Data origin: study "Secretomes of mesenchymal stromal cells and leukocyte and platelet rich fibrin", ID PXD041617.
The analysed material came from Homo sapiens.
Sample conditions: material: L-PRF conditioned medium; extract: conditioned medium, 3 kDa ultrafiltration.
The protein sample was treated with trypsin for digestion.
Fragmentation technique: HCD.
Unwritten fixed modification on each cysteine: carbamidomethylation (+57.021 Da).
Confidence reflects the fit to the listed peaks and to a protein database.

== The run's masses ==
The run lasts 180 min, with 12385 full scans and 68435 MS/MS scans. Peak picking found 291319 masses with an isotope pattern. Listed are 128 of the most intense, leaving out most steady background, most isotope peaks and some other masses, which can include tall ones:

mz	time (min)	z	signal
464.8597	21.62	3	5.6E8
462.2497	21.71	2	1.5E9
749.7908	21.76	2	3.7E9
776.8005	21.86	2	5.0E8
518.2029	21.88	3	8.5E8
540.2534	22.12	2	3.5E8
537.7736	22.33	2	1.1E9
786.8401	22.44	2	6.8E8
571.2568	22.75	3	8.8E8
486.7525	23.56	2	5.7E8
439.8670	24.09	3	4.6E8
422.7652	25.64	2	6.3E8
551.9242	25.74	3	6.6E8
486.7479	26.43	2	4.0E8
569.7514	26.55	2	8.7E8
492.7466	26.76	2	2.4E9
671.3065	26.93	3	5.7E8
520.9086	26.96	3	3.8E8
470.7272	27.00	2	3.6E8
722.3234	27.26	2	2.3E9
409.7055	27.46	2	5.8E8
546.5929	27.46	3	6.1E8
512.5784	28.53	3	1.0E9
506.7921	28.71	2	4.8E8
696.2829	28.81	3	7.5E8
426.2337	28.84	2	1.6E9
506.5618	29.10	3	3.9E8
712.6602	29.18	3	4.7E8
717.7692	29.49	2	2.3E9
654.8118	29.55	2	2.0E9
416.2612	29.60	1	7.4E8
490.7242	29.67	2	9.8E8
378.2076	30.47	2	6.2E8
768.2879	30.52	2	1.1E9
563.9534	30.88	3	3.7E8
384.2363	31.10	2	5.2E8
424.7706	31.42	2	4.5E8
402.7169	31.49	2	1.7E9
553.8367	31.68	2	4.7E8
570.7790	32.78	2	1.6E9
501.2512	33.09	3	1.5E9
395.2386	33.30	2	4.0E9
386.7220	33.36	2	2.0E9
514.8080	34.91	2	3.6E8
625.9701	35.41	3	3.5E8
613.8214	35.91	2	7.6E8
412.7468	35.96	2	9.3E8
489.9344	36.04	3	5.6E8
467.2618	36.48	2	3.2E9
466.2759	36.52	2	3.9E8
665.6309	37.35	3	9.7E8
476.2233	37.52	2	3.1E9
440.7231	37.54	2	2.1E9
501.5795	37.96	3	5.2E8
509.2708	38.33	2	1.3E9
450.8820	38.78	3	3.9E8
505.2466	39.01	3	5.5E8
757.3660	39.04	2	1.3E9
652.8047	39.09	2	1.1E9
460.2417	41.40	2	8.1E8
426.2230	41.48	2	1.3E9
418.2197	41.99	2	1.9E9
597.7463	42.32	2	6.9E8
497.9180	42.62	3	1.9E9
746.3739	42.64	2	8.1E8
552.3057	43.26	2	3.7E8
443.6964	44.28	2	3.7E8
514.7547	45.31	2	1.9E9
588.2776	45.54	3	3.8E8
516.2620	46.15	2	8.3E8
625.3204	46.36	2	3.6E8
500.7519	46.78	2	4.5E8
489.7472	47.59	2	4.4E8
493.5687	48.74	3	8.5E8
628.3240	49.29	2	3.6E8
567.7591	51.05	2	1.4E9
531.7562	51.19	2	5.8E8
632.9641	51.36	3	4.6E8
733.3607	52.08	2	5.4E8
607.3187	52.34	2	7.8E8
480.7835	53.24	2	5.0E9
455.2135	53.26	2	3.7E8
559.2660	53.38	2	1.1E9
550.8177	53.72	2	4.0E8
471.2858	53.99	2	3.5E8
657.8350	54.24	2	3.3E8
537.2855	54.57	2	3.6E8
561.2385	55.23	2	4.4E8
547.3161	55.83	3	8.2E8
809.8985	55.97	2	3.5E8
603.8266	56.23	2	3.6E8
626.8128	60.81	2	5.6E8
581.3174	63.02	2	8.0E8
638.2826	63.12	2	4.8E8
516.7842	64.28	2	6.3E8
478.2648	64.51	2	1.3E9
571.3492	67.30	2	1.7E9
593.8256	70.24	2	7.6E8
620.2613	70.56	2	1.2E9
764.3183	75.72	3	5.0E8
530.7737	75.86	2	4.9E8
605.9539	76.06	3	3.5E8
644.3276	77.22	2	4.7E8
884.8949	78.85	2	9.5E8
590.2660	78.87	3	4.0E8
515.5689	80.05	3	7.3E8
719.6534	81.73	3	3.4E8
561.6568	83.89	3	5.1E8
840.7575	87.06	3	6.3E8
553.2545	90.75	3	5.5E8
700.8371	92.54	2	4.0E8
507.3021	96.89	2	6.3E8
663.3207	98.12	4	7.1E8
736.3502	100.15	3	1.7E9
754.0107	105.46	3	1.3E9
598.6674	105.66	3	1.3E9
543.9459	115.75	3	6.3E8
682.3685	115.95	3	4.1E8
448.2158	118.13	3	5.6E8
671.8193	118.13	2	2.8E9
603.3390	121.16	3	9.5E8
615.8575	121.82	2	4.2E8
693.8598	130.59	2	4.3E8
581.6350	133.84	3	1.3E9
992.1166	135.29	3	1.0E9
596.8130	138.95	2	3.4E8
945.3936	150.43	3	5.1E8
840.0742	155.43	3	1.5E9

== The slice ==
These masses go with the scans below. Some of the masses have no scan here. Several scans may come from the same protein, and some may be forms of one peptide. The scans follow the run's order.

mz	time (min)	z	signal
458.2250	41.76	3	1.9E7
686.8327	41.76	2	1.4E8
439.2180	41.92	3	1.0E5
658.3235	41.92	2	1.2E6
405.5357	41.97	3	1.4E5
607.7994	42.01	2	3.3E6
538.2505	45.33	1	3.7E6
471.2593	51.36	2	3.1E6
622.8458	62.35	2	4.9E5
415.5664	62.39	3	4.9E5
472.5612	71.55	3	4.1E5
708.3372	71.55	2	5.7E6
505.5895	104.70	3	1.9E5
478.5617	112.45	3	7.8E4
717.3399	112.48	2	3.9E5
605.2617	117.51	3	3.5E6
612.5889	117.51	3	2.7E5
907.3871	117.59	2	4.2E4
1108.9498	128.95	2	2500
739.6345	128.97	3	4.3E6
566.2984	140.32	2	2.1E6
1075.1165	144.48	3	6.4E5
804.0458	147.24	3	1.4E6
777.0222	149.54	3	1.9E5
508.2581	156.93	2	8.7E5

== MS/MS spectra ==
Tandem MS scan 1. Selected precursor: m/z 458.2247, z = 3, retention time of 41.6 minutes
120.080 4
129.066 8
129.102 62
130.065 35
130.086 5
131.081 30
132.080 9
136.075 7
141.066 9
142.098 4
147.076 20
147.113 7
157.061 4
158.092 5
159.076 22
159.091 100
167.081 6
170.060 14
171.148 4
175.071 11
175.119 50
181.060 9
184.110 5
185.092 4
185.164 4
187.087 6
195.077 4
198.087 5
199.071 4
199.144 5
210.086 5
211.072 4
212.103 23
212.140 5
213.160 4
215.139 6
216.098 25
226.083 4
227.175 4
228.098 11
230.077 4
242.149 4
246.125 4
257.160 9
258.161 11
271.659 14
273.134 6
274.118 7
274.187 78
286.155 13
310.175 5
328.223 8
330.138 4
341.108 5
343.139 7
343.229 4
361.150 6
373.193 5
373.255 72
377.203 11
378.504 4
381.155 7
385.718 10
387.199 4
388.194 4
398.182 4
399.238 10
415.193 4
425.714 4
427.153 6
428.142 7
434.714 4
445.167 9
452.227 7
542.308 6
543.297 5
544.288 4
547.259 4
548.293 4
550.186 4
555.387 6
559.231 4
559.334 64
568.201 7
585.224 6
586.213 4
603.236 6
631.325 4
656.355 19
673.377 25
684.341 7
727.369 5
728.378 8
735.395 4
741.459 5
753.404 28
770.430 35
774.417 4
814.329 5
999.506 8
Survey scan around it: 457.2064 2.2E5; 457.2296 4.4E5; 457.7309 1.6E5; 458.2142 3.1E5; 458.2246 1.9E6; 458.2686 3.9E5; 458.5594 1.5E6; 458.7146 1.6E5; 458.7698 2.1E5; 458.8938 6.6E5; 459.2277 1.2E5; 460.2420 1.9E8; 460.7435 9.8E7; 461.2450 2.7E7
Peptide matches:
1) GTSQNDPNWVVR: 99%
Protein: Thrombospondin-1 (THBS1, P07996)
Fragment assignments:
* 175.119 = y1
* 274.187 = y2
* 373.255 = y3
* 559.334 = y4
* 673.377 = y5
* 770.430 = y6
* 385.718 = y6^2
* 999.506 = y8
* 159.076 = b2
* 603.236 = b6
* 814.329 = b8
* 158.092 = y1-NH3
* 257.160 = y2-NH3
* 542.308 = y4-NH3
* 271.659 = y4-NH3^2
* 656.355 = y5-NH3
* 753.404 = y6-NH3
* 377.203 = y6-NH3^2
* 434.714 = y7-NH3^2
* 141.066 = b2-H2O
* 228.098 = b3-H2O
* 585.224 = b6-H2O
* 586.213 = b6-NH3
* 131.081 = a2
* 171.148 = internal-VV-CO
* 198.087 = internal-SQ-H2O
* 199.144 = internal-VV
* 212.103 = internal-PN
* 216.098 = internal-SQ
* 230.077 = internal-ND
* 258.161 = internal-WV-CO
* 286.155 = internal-WV
* 330.138 = internal-SQN
* 398.182 = internal-PNW
* 445.167 = internal-SQND
* 159.091 = W immonium

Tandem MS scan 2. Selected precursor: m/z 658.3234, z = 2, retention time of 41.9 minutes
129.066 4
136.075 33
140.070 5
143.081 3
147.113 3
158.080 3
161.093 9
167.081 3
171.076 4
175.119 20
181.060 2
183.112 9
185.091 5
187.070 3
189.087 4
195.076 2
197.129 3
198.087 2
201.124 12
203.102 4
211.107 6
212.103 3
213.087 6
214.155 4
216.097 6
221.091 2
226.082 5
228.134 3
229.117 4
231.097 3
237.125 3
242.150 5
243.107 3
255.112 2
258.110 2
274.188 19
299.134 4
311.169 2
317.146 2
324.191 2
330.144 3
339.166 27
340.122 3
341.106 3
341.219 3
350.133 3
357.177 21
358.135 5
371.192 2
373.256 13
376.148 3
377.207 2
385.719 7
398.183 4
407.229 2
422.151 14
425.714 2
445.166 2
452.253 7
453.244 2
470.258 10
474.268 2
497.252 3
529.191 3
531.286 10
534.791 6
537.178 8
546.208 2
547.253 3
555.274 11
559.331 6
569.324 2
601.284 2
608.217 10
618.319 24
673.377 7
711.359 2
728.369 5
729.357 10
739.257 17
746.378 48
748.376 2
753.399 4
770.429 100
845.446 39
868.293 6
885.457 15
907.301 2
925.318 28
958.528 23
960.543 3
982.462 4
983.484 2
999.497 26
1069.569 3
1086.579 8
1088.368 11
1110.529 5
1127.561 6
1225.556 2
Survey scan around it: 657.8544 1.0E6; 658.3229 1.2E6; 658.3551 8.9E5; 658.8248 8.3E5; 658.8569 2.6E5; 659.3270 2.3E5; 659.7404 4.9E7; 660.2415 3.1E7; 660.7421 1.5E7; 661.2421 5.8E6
Against scan 1, this peptide measures about 57.02 Da lighter. Shared peaks include scan 1's y1, y2, y3, y4, y5, y6, y6^2 and y8.
Peptide matches:
1) TSQNDPNWVVR: 99%
Protein: Thrombospondin-1 (THBS1, P07996)
Fragment assignments:
* 175.119 = y1
* 274.188 = y2
* 373.256 = y3
* 559.331 = y4
* 673.377 = y5
* 770.429 = y6
* 385.719 = y6^2
* 885.457 = y7
* 999.497 = y8
* 1127.561 = y9
* 189.087 = b2
* 317.146 = b3
* 753.399 = y6-NH3
* 377.207 = y6-NH3^2
* 1110.529 = y9-NH3
* 555.274 = y9-H2O^2
* 171.076 = b2-H2O
* 299.134 = b3-H2O
* 529.191 = b5-NH3
* 161.093 = a2
* 358.135 = internal-QND
* 398.183 = internal-PNW
* 445.166 = internal-SQND
* 497.252 = internal-PNWV

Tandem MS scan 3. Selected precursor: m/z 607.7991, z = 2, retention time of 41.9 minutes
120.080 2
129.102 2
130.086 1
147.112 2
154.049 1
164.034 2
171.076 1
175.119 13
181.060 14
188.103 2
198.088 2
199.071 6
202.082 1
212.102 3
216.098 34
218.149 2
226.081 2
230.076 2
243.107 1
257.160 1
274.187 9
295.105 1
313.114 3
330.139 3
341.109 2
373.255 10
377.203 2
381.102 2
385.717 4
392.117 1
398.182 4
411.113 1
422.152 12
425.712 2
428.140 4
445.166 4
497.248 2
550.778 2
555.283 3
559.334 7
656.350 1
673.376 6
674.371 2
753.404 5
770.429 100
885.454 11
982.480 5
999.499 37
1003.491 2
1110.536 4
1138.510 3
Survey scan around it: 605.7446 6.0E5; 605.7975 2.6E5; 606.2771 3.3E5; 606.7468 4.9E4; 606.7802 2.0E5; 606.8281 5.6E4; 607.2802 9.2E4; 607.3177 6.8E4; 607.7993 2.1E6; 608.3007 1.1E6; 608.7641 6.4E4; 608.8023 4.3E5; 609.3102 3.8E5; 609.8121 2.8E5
Compared with scan 2, this peptide measures about 101.05 Da lighter. The peaks in common include scan 2's y2, y3, y4, y5, y6, y6^2, y7 and y8. Moved by the same mass: scan 2's b3 to 216.098 (b2 here).
Peptide matches:
1) SQNDPNWVVR: 99%
Protein: Thrombospondin-1 (THBS1, P07996)
Fragment assignments:
* 175.119 = y1
* 274.187 = y2
* 373.255 = y3
* 559.334 = y4
* 673.376 = y5
* 770.429 = y6
* 385.717 = y6^2
* 885.454 = y7
* 999.499 = y8
* 216.098 = b2
* 330.139 = b3
* 445.166 = b4
* 257.160 = y2-NH3
* 656.350 = y5-NH3
* 753.404 = y6-NH3
* 377.203 = y6-NH3^2
* 982.480 = y8-NH3
* 1110.536 = y9-NH3
* 198.088 = b2-H2O
* 199.071 = b2-NH3
* 313.114 = b3-NH3
* 428.140 = b4-NH3
* 188.103 = a2
* 202.082 = internal-ND-CO
* 212.102 = internal-PN
* 230.076 = internal-ND
* 243.107 = internal-QN
* 398.182 = internal-PNW
* 497.248 = internal-PNWV

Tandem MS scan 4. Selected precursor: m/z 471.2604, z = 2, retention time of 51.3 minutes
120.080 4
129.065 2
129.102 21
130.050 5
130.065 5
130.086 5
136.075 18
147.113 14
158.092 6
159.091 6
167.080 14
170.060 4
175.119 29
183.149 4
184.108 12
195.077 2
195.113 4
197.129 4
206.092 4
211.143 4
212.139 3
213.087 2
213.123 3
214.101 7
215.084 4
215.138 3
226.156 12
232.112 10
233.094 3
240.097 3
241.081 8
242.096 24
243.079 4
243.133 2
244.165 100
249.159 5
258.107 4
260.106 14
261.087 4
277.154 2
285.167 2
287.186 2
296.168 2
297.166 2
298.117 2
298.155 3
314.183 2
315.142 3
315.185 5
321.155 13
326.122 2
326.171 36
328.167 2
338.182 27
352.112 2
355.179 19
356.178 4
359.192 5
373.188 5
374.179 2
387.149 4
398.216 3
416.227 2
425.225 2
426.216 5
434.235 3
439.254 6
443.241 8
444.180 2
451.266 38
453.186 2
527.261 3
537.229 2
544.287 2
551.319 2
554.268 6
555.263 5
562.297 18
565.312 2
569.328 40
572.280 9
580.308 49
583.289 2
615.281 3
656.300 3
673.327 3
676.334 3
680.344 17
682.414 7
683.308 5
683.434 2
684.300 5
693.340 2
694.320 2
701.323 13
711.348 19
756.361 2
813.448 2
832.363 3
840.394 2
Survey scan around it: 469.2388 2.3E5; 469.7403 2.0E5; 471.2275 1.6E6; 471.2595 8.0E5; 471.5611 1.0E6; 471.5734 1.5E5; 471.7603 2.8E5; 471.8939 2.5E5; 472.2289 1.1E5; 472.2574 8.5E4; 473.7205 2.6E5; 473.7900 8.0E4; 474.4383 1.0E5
Peptide matches:
1) QMIPLDPK: 99%
Protein: Thrombospondin-1 (THBS1, P07996)
Fragment assignments:
* 147.113 = y1
* 244.165 = y2
* 359.192 = y3
* 569.328 = y5
* 285.167 = y5^2
* 682.414 = y6
* 813.448 = y7
* 260.106 = b2
* 373.188 = b3
* 129.102 = y1-H2O
* 130.086 = y1-NH3
* 226.156 = y2-H2O
* 551.319 = y5-H2O
* 242.096 = b2-H2O
* 243.079 = b2-NH3
* 355.179 = b3-H2O
* 565.312 = b5-H2O
* 680.344 = b6-H2O
* 232.112 = a2
* 326.171 = internal-PLD
* 439.254 = internal-IPLD

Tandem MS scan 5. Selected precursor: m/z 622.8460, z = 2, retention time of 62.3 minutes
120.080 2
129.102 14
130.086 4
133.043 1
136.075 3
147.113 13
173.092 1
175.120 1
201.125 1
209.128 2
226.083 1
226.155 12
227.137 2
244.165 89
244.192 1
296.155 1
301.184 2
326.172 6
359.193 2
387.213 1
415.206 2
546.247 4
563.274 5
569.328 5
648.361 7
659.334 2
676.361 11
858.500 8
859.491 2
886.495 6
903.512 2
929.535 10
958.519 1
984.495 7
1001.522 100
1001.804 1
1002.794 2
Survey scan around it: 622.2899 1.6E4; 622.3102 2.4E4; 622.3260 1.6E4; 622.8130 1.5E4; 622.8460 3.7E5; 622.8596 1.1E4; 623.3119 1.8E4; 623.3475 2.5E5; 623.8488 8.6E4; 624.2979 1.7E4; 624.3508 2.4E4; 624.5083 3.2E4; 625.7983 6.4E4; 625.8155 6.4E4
Against scan 4, the neutral mass is about 303.17 Da heavier. Recurring here: scan 4's y1, y2, y3 and y5. Shifted by that mass: scan 4's b2 to 563.274 (b4 here), b3 to 676.361 (b5 here).
Peptide matches:
1) RFQMIPLDPK: 99%
Protein: Thrombospondin-1 (THBS1, P07996)
Fragment assignments:
* 147.113 = y1
* 244.165 = y2
* 359.193 = y3
* 569.328 = y5
* 563.274 = b4
* 676.361 = b5
* 387.213 = b6^2
* 886.495 = b7
* 1001.522 = b8
* 129.102 = y1-H2O
* 130.086 = y1-NH3
* 226.155 = y2-H2O
* 227.137 = y2-NH3
* 415.206 = b3-NH3
* 546.247 = b4-NH3
* 659.334 = b5-NH3
* 984.495 = b8-NH3
* 648.361 = a5
* 858.500 = a7
* 326.172 = internal-PLD
* 120.080 = F immonium

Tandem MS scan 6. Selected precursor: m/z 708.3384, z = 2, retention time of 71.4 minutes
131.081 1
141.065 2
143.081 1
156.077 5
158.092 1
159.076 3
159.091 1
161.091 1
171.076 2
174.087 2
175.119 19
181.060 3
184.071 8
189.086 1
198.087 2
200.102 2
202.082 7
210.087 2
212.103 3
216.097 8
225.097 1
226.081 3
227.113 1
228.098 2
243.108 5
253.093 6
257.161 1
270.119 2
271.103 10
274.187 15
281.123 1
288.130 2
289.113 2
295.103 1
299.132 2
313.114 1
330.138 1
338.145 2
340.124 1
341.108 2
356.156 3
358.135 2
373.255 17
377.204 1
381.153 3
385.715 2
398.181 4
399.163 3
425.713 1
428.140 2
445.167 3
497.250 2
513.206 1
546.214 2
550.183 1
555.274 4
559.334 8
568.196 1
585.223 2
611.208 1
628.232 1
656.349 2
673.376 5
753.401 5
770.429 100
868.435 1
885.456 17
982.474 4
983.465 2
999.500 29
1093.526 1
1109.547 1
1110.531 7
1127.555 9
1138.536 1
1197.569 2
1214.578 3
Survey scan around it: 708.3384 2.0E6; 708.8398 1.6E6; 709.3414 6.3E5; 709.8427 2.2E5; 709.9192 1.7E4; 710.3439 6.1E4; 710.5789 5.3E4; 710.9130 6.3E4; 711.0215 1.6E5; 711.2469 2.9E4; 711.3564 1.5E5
Compared with scan 1, the neutral mass is about 43.01 Da heavier. The peaks in common include scan 1's y1, y2, y3, y4, y5, y6, y6^2 and y8. Shifted by that mass: scan 1's b2 to 202.082.
Peptide matches:
1) (+43.01)-GTSQNDPNWVVR: 85%
Protein: Thrombospondin-1 (THBS1, P07996)
Fragment assignments:
* 175.119 = y1
* 274.187 = y2
* 373.255 = y3
* 559.334 = y4
* 673.376 = y5
* 770.429 = y6
* 385.715 = y6^2
* 885.456 = y7
* 999.500 = y8
* 1127.555 = y9
* 1214.578 = y10
* 202.082 = b2
* 289.113 = b3
* 158.092 = y1-NH3
* 257.161 = y2-NH3
* 656.349 = y5-NH3
* 753.401 = y6-NH3
* 377.204 = y6-NH3^2
* 868.435 = y7-NH3
* 982.474 = y8-NH3
* 1109.547 = y9-H2O
* 1110.531 = y9-NH3
* 555.274 = y9-H2O^2
* 1197.569 = y10-NH3
* 184.071 = b2-H2O
* 271.103 = b3-H2O
* 399.163 = b4-H2O
* 513.206 = b5-H2O
* 628.232 = b6-H2O
* 174.087 = a2
* 161.091 = internal-TS-CO
* 171.076 = internal-TS-H2O
* 189.086 = internal-TS
* 198.087 = internal-SQ-H2O
* 212.103 = internal-PN
* 216.097 = internal-SQ
* 243.108 = internal-QN
* 330.138 = internal-SQN
* 358.135 = internal-QND
* 398.181 = internal-PNW
* 445.167 = internal-SQND
* 497.250 = internal-PNWV
* 159.091 = W immonium

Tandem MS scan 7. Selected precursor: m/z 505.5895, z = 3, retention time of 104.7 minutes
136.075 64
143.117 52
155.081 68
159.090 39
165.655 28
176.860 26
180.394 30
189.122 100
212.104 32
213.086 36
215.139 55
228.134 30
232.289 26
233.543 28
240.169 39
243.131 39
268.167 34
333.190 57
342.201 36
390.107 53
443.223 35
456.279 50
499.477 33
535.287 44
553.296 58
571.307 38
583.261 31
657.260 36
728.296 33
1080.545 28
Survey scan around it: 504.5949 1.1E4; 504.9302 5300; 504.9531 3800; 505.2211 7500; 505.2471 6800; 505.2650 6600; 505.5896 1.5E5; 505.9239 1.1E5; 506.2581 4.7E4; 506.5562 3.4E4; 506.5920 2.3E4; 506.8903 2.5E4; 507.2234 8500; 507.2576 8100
Peptide matches:
1) ELVQTVNCDPGLAV: 80%
Protein: Thrombospondin-1 (THBS1, P07996), if the peptide is right
Fragment assignments:
* 189.122 = y2
* 456.279 = y5
* 243.131 = b2
* 342.201 = b3
* 571.307 = b5
* 553.296 = b5-H2O
* 215.139 = a2
* 268.167 = internal-PGL
* 390.107 = internal-NCD
* 443.223 = internal-QTVN

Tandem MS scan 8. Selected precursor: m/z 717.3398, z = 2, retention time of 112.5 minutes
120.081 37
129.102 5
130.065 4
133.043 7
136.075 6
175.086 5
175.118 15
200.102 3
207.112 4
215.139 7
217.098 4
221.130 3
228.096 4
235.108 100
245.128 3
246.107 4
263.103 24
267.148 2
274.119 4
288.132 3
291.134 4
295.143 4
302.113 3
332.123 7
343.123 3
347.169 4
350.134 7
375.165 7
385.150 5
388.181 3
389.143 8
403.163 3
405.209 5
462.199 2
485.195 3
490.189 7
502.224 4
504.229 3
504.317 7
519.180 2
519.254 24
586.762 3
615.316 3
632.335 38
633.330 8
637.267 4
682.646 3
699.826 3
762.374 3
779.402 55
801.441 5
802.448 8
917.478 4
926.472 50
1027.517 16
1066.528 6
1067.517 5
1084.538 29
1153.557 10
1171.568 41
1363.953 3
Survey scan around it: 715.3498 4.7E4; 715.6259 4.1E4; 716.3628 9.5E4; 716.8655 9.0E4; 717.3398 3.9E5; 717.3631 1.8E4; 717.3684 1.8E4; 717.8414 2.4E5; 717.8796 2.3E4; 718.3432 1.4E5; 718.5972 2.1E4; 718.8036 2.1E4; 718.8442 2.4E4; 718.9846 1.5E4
Peptide matches:
1) DFSGTFFINTER: 99%
Protein: Thrombospondin-1 (THBS1, P07996)
Fragment assignments:
* 175.118 = y1
* 405.209 = y3
* 519.254 = y4
* 632.335 = y5
* 779.402 = y6
* 926.472 = y7
* 1027.517 = y8
* 1084.538 = y9
* 1171.568 = y10
* 263.103 = b2
* 350.134 = b3
* 388.181 = y3-NH3
* 502.224 = y4-NH3
* 615.316 = y5-NH3
* 762.374 = y6-NH3
* 1066.528 = y9-H2O
* 1067.517 = y9-NH3
* 1153.557 = y10-H2O
* 332.123 = b3-H2O
* 389.143 = b4-H2O
* 490.189 = b5-H2O
* 637.267 = b6-H2O
* 235.108 = a2
* 228.096 = internal-SGT-H2O
* 246.107 = internal-SGT
* 267.148 = internal-FF-CO
* 295.143 = internal-FF
* 120.081 = F immonium

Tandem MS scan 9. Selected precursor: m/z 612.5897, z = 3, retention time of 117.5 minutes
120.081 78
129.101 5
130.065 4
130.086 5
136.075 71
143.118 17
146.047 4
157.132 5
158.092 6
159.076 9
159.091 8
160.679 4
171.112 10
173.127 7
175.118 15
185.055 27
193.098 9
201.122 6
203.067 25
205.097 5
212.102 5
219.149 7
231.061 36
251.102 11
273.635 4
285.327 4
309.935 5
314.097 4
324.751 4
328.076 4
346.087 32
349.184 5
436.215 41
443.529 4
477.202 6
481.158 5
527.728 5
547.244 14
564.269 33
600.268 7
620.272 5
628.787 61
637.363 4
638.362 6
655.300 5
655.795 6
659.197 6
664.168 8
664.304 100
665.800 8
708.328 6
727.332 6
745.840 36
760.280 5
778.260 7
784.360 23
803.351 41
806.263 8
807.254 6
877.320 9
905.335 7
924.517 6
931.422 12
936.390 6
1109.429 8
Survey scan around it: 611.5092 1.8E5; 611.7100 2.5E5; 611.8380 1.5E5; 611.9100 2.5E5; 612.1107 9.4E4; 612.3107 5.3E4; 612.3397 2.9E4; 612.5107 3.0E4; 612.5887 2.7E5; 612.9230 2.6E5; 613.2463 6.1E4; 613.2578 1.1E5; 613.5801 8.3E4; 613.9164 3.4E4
Peptide matches: not identified

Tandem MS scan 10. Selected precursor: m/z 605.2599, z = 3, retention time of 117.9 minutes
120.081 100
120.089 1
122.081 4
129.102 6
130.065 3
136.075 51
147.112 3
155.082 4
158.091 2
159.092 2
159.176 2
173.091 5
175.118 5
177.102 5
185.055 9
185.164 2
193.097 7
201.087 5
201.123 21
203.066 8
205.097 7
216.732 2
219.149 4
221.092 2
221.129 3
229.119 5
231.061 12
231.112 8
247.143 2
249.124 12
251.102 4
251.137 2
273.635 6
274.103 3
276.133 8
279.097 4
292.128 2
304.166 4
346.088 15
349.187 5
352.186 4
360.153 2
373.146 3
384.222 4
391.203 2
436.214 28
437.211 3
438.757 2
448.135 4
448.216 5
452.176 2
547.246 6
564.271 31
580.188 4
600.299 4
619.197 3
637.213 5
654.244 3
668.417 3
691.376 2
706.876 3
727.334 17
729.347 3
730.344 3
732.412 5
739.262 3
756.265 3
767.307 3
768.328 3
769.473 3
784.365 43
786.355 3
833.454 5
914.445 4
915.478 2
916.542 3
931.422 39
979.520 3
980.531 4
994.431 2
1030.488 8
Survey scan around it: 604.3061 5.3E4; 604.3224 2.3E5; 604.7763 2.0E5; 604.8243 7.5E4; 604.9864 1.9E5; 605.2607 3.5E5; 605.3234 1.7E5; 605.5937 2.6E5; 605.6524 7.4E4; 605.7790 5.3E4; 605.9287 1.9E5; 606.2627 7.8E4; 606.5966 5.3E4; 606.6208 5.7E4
Peptide matches:
1) DDDYAGFVFGYQSSSR: 99%
Protein: Thrombospondin-1 (THBS1, P07996) (or a close relative)
Fragment assignments:
* 175.118 = y1
* 349.187 = y3
* 436.214 = y4
* 564.271 = y5
* 727.334 = y6
* 784.365 = y7
* 931.422 = y8
* 1030.488 = y9
* 231.061 = b2
* 346.088 = b3
* 580.188 = b5
* 637.213 = b6
* 158.091 = y1-NH3
* 547.246 = y5-NH3
* 273.635 = y5-H2O^2
* 619.197 = b6-H2O
* 203.066 = a2
* 177.102 = internal-GF-CO
* 193.097 = internal-GY-CO
* 205.097 = internal-GF
* 219.149 = internal-FV-CO
* 221.092 = internal-GY
* 247.143 = internal-FV
* 251.102 = internal-DY-CO
* 276.133 = internal-AGF
* 279.097 = internal-DY
* 292.128 = internal-YQ
* 304.166 = internal-GFV
* 120.081 = F immonium
* 136.075 = Y immonium

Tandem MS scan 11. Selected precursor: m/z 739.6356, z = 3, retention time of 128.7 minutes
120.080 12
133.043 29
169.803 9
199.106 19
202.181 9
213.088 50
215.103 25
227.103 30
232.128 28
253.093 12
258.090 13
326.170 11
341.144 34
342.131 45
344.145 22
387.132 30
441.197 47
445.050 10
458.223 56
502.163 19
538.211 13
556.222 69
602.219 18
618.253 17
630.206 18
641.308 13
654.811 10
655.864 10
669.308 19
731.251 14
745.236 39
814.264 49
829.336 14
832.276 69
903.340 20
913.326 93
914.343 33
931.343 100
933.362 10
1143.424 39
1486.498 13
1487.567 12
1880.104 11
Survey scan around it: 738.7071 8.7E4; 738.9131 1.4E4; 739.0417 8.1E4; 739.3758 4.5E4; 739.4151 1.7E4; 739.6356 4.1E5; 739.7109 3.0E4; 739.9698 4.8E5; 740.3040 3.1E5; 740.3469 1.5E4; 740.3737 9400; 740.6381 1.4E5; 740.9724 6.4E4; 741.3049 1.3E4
Peptide matches:
1) DDFDHDSVPDIDDICPENV: 90%
Protein: Thrombospondin-1 (THBS1, P07996)
Fragment assignments:
* 232.128 = y2
* 458.223 = y4
* 618.253 = y5
* 630.206 = b5
* 745.236 = b6
* 832.276 = b7
* 931.343 = b8
* 1143.424 = b10
* 215.103 = y2-NH3
* 344.145 = y3-NH3
* 441.197 = y4-NH3
* 829.336 = y7-NH3
* 814.264 = b7-H2O
* 913.326 = b8-H2O
* 602.219 = a5
* 903.340 = a8
* 199.106 = internal-PE-CO
* 213.088 = internal-PD
* 227.103 = internal-PE
* 253.093 = internal-DH
* 258.090 = internal-CP
* 326.170 = internal-PDI
* 341.144 = internal-PEN
* 387.132 = internal-CPE
* 556.222 = internal-PDIDD
* 669.308 = internal-PDIDDI
* 120.080 = F immonium
* 133.043 = C(cam) immonium

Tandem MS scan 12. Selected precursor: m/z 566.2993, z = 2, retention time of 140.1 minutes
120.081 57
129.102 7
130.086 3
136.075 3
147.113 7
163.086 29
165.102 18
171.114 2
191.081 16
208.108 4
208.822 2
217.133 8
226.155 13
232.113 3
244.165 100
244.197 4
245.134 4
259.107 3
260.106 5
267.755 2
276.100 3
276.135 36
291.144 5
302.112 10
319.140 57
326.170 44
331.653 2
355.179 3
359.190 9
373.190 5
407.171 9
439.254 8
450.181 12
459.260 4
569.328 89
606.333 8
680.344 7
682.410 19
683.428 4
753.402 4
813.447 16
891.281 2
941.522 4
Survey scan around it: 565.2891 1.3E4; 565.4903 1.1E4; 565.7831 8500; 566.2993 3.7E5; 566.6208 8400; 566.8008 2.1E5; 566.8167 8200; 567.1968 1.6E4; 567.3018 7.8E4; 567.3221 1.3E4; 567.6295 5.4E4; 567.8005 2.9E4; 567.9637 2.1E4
Relative to scan 5, this peptide measures about 113.09 Da lighter. The peaks in common include that scan's y1, y2, y3 and y5. Shifted by that mass: that scan's b4 to 450.181 (b3 here).
Peptide matches:
1) (+43.01)-FQMIPLDPK: 85%
Protein: Thrombospondin-1 (THBS1, P07996)
Fragment assignments:
* 147.113 = y1
* 244.165 = y2
* 359.190 = y3
* 569.328 = y5
* 682.410 = y6
* 813.447 = y7
* 941.522 = y8
* 191.081 = b1
* 319.140 = b2
* 450.181 = b3
* 129.102 = y1-H2O
* 130.086 = y1-NH3
* 226.155 = y2-H2O
* 302.112 = b2-NH3
* 163.086 = a1
* 291.144 = a2
* 232.113 = internal-QM-CO
* 260.106 = internal-QM
* 326.170 = internal-PLD
* 373.190 = internal-QMI
* 439.254 = internal-IPLD
* 120.081 = F immonium

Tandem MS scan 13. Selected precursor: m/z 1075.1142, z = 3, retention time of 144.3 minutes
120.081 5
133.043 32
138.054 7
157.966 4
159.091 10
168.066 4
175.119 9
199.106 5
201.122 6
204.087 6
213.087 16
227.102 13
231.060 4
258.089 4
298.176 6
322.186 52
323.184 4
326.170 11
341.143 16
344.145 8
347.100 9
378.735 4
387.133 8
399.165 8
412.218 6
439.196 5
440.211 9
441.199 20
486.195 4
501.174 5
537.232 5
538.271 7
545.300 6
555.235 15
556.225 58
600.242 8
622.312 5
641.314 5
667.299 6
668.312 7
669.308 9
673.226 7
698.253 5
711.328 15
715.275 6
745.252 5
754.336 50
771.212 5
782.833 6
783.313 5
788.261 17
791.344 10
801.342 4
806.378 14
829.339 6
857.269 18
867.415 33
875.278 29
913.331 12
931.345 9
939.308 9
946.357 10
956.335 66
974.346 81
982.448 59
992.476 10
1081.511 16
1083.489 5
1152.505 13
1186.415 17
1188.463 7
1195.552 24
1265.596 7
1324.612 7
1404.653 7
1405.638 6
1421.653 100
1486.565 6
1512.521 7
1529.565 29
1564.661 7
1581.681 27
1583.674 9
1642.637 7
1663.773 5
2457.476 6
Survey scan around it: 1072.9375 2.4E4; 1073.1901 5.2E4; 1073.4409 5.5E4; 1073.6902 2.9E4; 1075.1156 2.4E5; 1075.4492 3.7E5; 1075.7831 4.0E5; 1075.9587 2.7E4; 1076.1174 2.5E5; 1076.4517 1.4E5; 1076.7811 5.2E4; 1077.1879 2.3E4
Peptide matches:
1) (+43.01)-DDFDHDSVPDIDDICPENVDISETDFR: 60%
Protein: Thrombospondin-1 (THBS1, P07996), if the peptide is right
Fragment assignments:
* 175.119 = y1
* 322.186 = y2
* 667.299 = y5
* 754.336 = y6
* 867.415 = y7
* 982.448 = y8
* 1081.511 = y9
* 1195.552 = y10
* 1324.612 = y11
* 1421.653 = y12
* 711.328 = y12^2
* 1581.681 = y13
* 791.344 = y13^2
* 673.226 = b5
* 875.278 = b7
* 974.346 = b8
* 1186.415 = b10
* 1529.565 = b13
* 1642.637 = b14
* 1564.661 = y13-NH3
* 782.833 = y13-NH3^2
* 857.269 = b7-H2O
* 956.335 = b8-H2O
* 946.357 = a8
* 199.106 = internal-PE-CO
* 201.122 = internal-IS
* 213.087 = internal-PD
* 227.102 = internal-PE
* 231.060 = internal-DD
* 258.089 = internal-CP
* 326.170 = internal-PDI
* 341.143 = internal-PEN
* 344.145 = internal-DID
* 387.133 = internal-CPE
* 439.196 = internal-HDSV
* 440.211 = internal-PENV
* 441.199 = internal-PDID
* 501.174 = internal-CPEN
* 556.225 = internal-PDIDD
* 669.308 = internal-PDIDDI
* 120.081 = F immonium
* 133.043 = C(cam) immonium

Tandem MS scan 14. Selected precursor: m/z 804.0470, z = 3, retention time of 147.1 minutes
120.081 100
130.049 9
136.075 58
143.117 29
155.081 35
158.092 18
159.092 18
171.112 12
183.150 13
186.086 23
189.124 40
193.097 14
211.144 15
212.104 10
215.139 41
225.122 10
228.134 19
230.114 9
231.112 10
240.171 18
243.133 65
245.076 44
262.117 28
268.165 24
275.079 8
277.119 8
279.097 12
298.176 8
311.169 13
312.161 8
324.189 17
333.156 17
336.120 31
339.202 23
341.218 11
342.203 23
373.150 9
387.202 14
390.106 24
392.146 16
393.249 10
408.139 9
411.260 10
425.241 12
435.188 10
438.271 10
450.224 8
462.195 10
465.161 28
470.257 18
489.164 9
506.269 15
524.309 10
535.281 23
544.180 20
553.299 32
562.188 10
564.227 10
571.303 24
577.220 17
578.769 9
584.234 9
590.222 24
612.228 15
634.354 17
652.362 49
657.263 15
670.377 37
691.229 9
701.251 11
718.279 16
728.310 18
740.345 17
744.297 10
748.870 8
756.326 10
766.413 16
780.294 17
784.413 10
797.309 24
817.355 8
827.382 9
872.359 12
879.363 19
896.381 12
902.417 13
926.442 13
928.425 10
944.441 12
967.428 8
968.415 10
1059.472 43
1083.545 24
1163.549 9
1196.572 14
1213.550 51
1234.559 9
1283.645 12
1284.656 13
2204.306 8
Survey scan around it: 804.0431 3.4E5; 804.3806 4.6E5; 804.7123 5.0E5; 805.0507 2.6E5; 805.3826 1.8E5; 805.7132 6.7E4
Peptide matches:
1) ELVQTVNCDPGLAVGYDEFNAV: 90%
Protein: Thrombospondin-1 (THBS1, P07996)
Fragment assignments:
* 189.124 = y2
* 243.133 = b2
* 342.203 = b3
* 470.257 = b4
* 571.303 = b5
* 670.377 = b6
* 784.413 = b7
* 944.441 = b8
* 1059.472 = b9
* 1213.550 = b11
* 171.112 = y2-H2O
* 896.381 = y8-H2O
* 225.122 = b2-H2O
* 324.189 = b3-H2O
* 553.299 = b5-H2O
* 652.362 = b6-H2O
* 766.413 = b7-H2O
* 926.442 = b8-H2O
* 215.139 = a2
* 228.134 = internal-AVG
* 268.165 = internal-PGL
* 333.156 = internal-FNA
* 336.120 = internal-GYD
* 339.202 = internal-PGLA
* 341.218 = internal-LVQ
* 390.106 = internal-NCD
* 392.146 = internal-DEF
* 408.139 = internal-YDE
* 435.188 = internal-VGYD
* 438.271 = internal-PGLAV
* 462.195 = internal-EFNA
* 465.161 = internal-GYDE
* 120.081 = F immonium
* 136.075 = Y immonium

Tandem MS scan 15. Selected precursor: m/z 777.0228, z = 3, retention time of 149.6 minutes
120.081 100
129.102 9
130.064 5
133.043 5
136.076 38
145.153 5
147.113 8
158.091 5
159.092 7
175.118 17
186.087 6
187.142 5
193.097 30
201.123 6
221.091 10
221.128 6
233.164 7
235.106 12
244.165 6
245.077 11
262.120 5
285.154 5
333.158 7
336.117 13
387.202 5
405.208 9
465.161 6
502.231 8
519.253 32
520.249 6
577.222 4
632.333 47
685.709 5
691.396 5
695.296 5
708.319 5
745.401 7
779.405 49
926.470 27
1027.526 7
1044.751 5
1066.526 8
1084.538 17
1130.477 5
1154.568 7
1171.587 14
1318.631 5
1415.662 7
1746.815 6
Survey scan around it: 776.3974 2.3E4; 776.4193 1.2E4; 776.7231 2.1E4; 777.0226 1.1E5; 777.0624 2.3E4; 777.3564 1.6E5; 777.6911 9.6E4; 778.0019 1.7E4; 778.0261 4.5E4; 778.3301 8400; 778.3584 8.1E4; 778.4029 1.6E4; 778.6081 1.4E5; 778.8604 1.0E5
Compared with scan 8, the neutral mass is about 895.38 Da heavier. Shared peaks include that scan's y1, y3, y4, y5, y6, y7, y8 and y9.
Peptide matches:
1) GYDEFNAVDFSGTFFINTER: 90%
Protein: Thrombospondin-1 (THBS1, P07996)
Fragment assignments:
* 175.118 = y1
* 405.208 = y3
* 519.253 = y4
* 632.333 = y5
* 779.405 = y6
* 926.470 = y7
* 1027.526 = y8
* 1084.538 = y9
* 1318.631 = y11
* 221.091 = b2
* 336.117 = b3
* 465.161 = b4
* 158.091 = y1-NH3
* 387.202 = y3-H2O
* 1066.526 = y9-H2O
* 1415.662 = y12-H2O
* 193.097 = a2
* 186.087 = internal-NA
* 235.106 = internal-FS
* 245.077 = internal-DE
* 262.120 = internal-FN
* 285.154 = internal-NAV
* 120.081 = F immonium
* 136.076 = Y immonium

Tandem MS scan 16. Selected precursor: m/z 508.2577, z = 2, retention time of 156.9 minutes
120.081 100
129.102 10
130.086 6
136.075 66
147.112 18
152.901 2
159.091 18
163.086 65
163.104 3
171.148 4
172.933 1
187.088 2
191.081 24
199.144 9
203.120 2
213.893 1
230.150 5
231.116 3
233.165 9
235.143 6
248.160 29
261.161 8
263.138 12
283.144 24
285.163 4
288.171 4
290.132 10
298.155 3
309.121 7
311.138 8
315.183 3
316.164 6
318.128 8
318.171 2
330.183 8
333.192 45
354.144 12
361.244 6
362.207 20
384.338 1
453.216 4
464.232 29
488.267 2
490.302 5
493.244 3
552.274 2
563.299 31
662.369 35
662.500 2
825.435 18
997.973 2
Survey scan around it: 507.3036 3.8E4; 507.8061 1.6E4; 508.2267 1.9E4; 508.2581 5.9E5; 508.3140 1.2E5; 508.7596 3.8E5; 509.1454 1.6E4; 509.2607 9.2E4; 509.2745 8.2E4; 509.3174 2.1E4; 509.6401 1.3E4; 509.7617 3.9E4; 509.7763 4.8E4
Peptide matches:
1) (+43.01)-FYVVMWK: 90%
Protein: Thrombospondin-1 (THBS1, P07996) (or a close relative)
Fragment assignments:
* 147.112 = y1
* 333.192 = y2
* 464.232 = y3
* 563.299 = y4
* 662.369 = y5
* 825.435 = y6
* 191.081 = b1
* 354.144 = b2
* 453.216 = b3
* 552.274 = b4
* 129.102 = y1-H2O
* 130.086 = y1-NH3
* 315.183 = y2-H2O
* 316.164 = y2-NH3
* 163.086 = a1
* 171.148 = internal-VV-CO
* 199.144 = internal-VV
* 203.120 = internal-VM-CO
* 231.116 = internal-VM
* 235.143 = internal-YV-CO
* 263.138 = internal-YV
* 290.132 = internal-MW-CO
* 318.128 = internal-MW
* 330.183 = internal-VVM
* 362.207 = internal-YVV
* 493.244 = internal-YVVM
* 120.081 = F immonium
* 136.075 = Y immonium
* 159.091 = W immonium

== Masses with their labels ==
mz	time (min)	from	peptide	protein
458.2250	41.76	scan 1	GTSQNDPNWVVR	THBS1
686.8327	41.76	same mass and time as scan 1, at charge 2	GTSQNDPNWVVR	THBS1
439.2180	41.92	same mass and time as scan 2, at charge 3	TSQNDPNWVVR	THBS1
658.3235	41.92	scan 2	TSQNDPNWVVR	THBS1
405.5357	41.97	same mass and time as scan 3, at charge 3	SQNDPNWVVR	THBS1
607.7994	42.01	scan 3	SQNDPNWVVR	THBS1
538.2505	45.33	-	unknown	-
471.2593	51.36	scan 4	QMIPLDPK	THBS1
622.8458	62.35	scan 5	RFQMIPLDPK	THBS1
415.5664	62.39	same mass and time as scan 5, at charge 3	RFQMIPLDPK	THBS1
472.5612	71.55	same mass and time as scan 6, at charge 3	(+43.01)-GTSQNDPNWVVR	THBS1
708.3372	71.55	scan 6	(+43.01)-GTSQNDPNWVVR	THBS1
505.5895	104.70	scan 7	ELVQTVNCDPGLAV (uncertain)	THBS1, if the peptide is right
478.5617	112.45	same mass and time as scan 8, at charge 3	DFSGTFFINTER	THBS1
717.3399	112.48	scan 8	DFSGTFFINTER	THBS1
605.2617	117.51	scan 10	DDDYAGFVFGYQSSSR	THBS1 (or a close relative)
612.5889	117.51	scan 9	unknown	-
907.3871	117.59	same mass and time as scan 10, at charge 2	DDDYAGFVFGYQSSSR	THBS1 (or a close relative)
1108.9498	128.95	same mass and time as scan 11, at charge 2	DDFDHDSVPDIDDICPENV	THBS1
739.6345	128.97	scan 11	DDFDHDSVPDIDDICPENV	THBS1
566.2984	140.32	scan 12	(+43.01)-FQMIPLDPK	THBS1
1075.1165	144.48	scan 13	(+43.01)-DDFDHDSVPDIDDICPENVDISETDFR (uncertain)	THBS1, if the peptide is right
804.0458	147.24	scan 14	ELVQTVNCDPGLAVGYDEFNAV	THBS1
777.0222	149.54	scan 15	GYDEFNAVDFSGTFFINTER	THBS1
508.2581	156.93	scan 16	(+43.01)-FYVVMWK	THBS1 (or a close relative)

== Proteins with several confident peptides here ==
- Scans 1, 2, 3, 4, 5, 6, 8, 10, 11, 12, 14, 15 and 16: 12 peptides of Thrombospondin-1 (THBS1, P07996). These scans cover residues 932-950, 959-980 and 985-1041 of its 1170 residues. 2 of the peptides could also come from a close relative. Scans 7 and 13 may belong here too.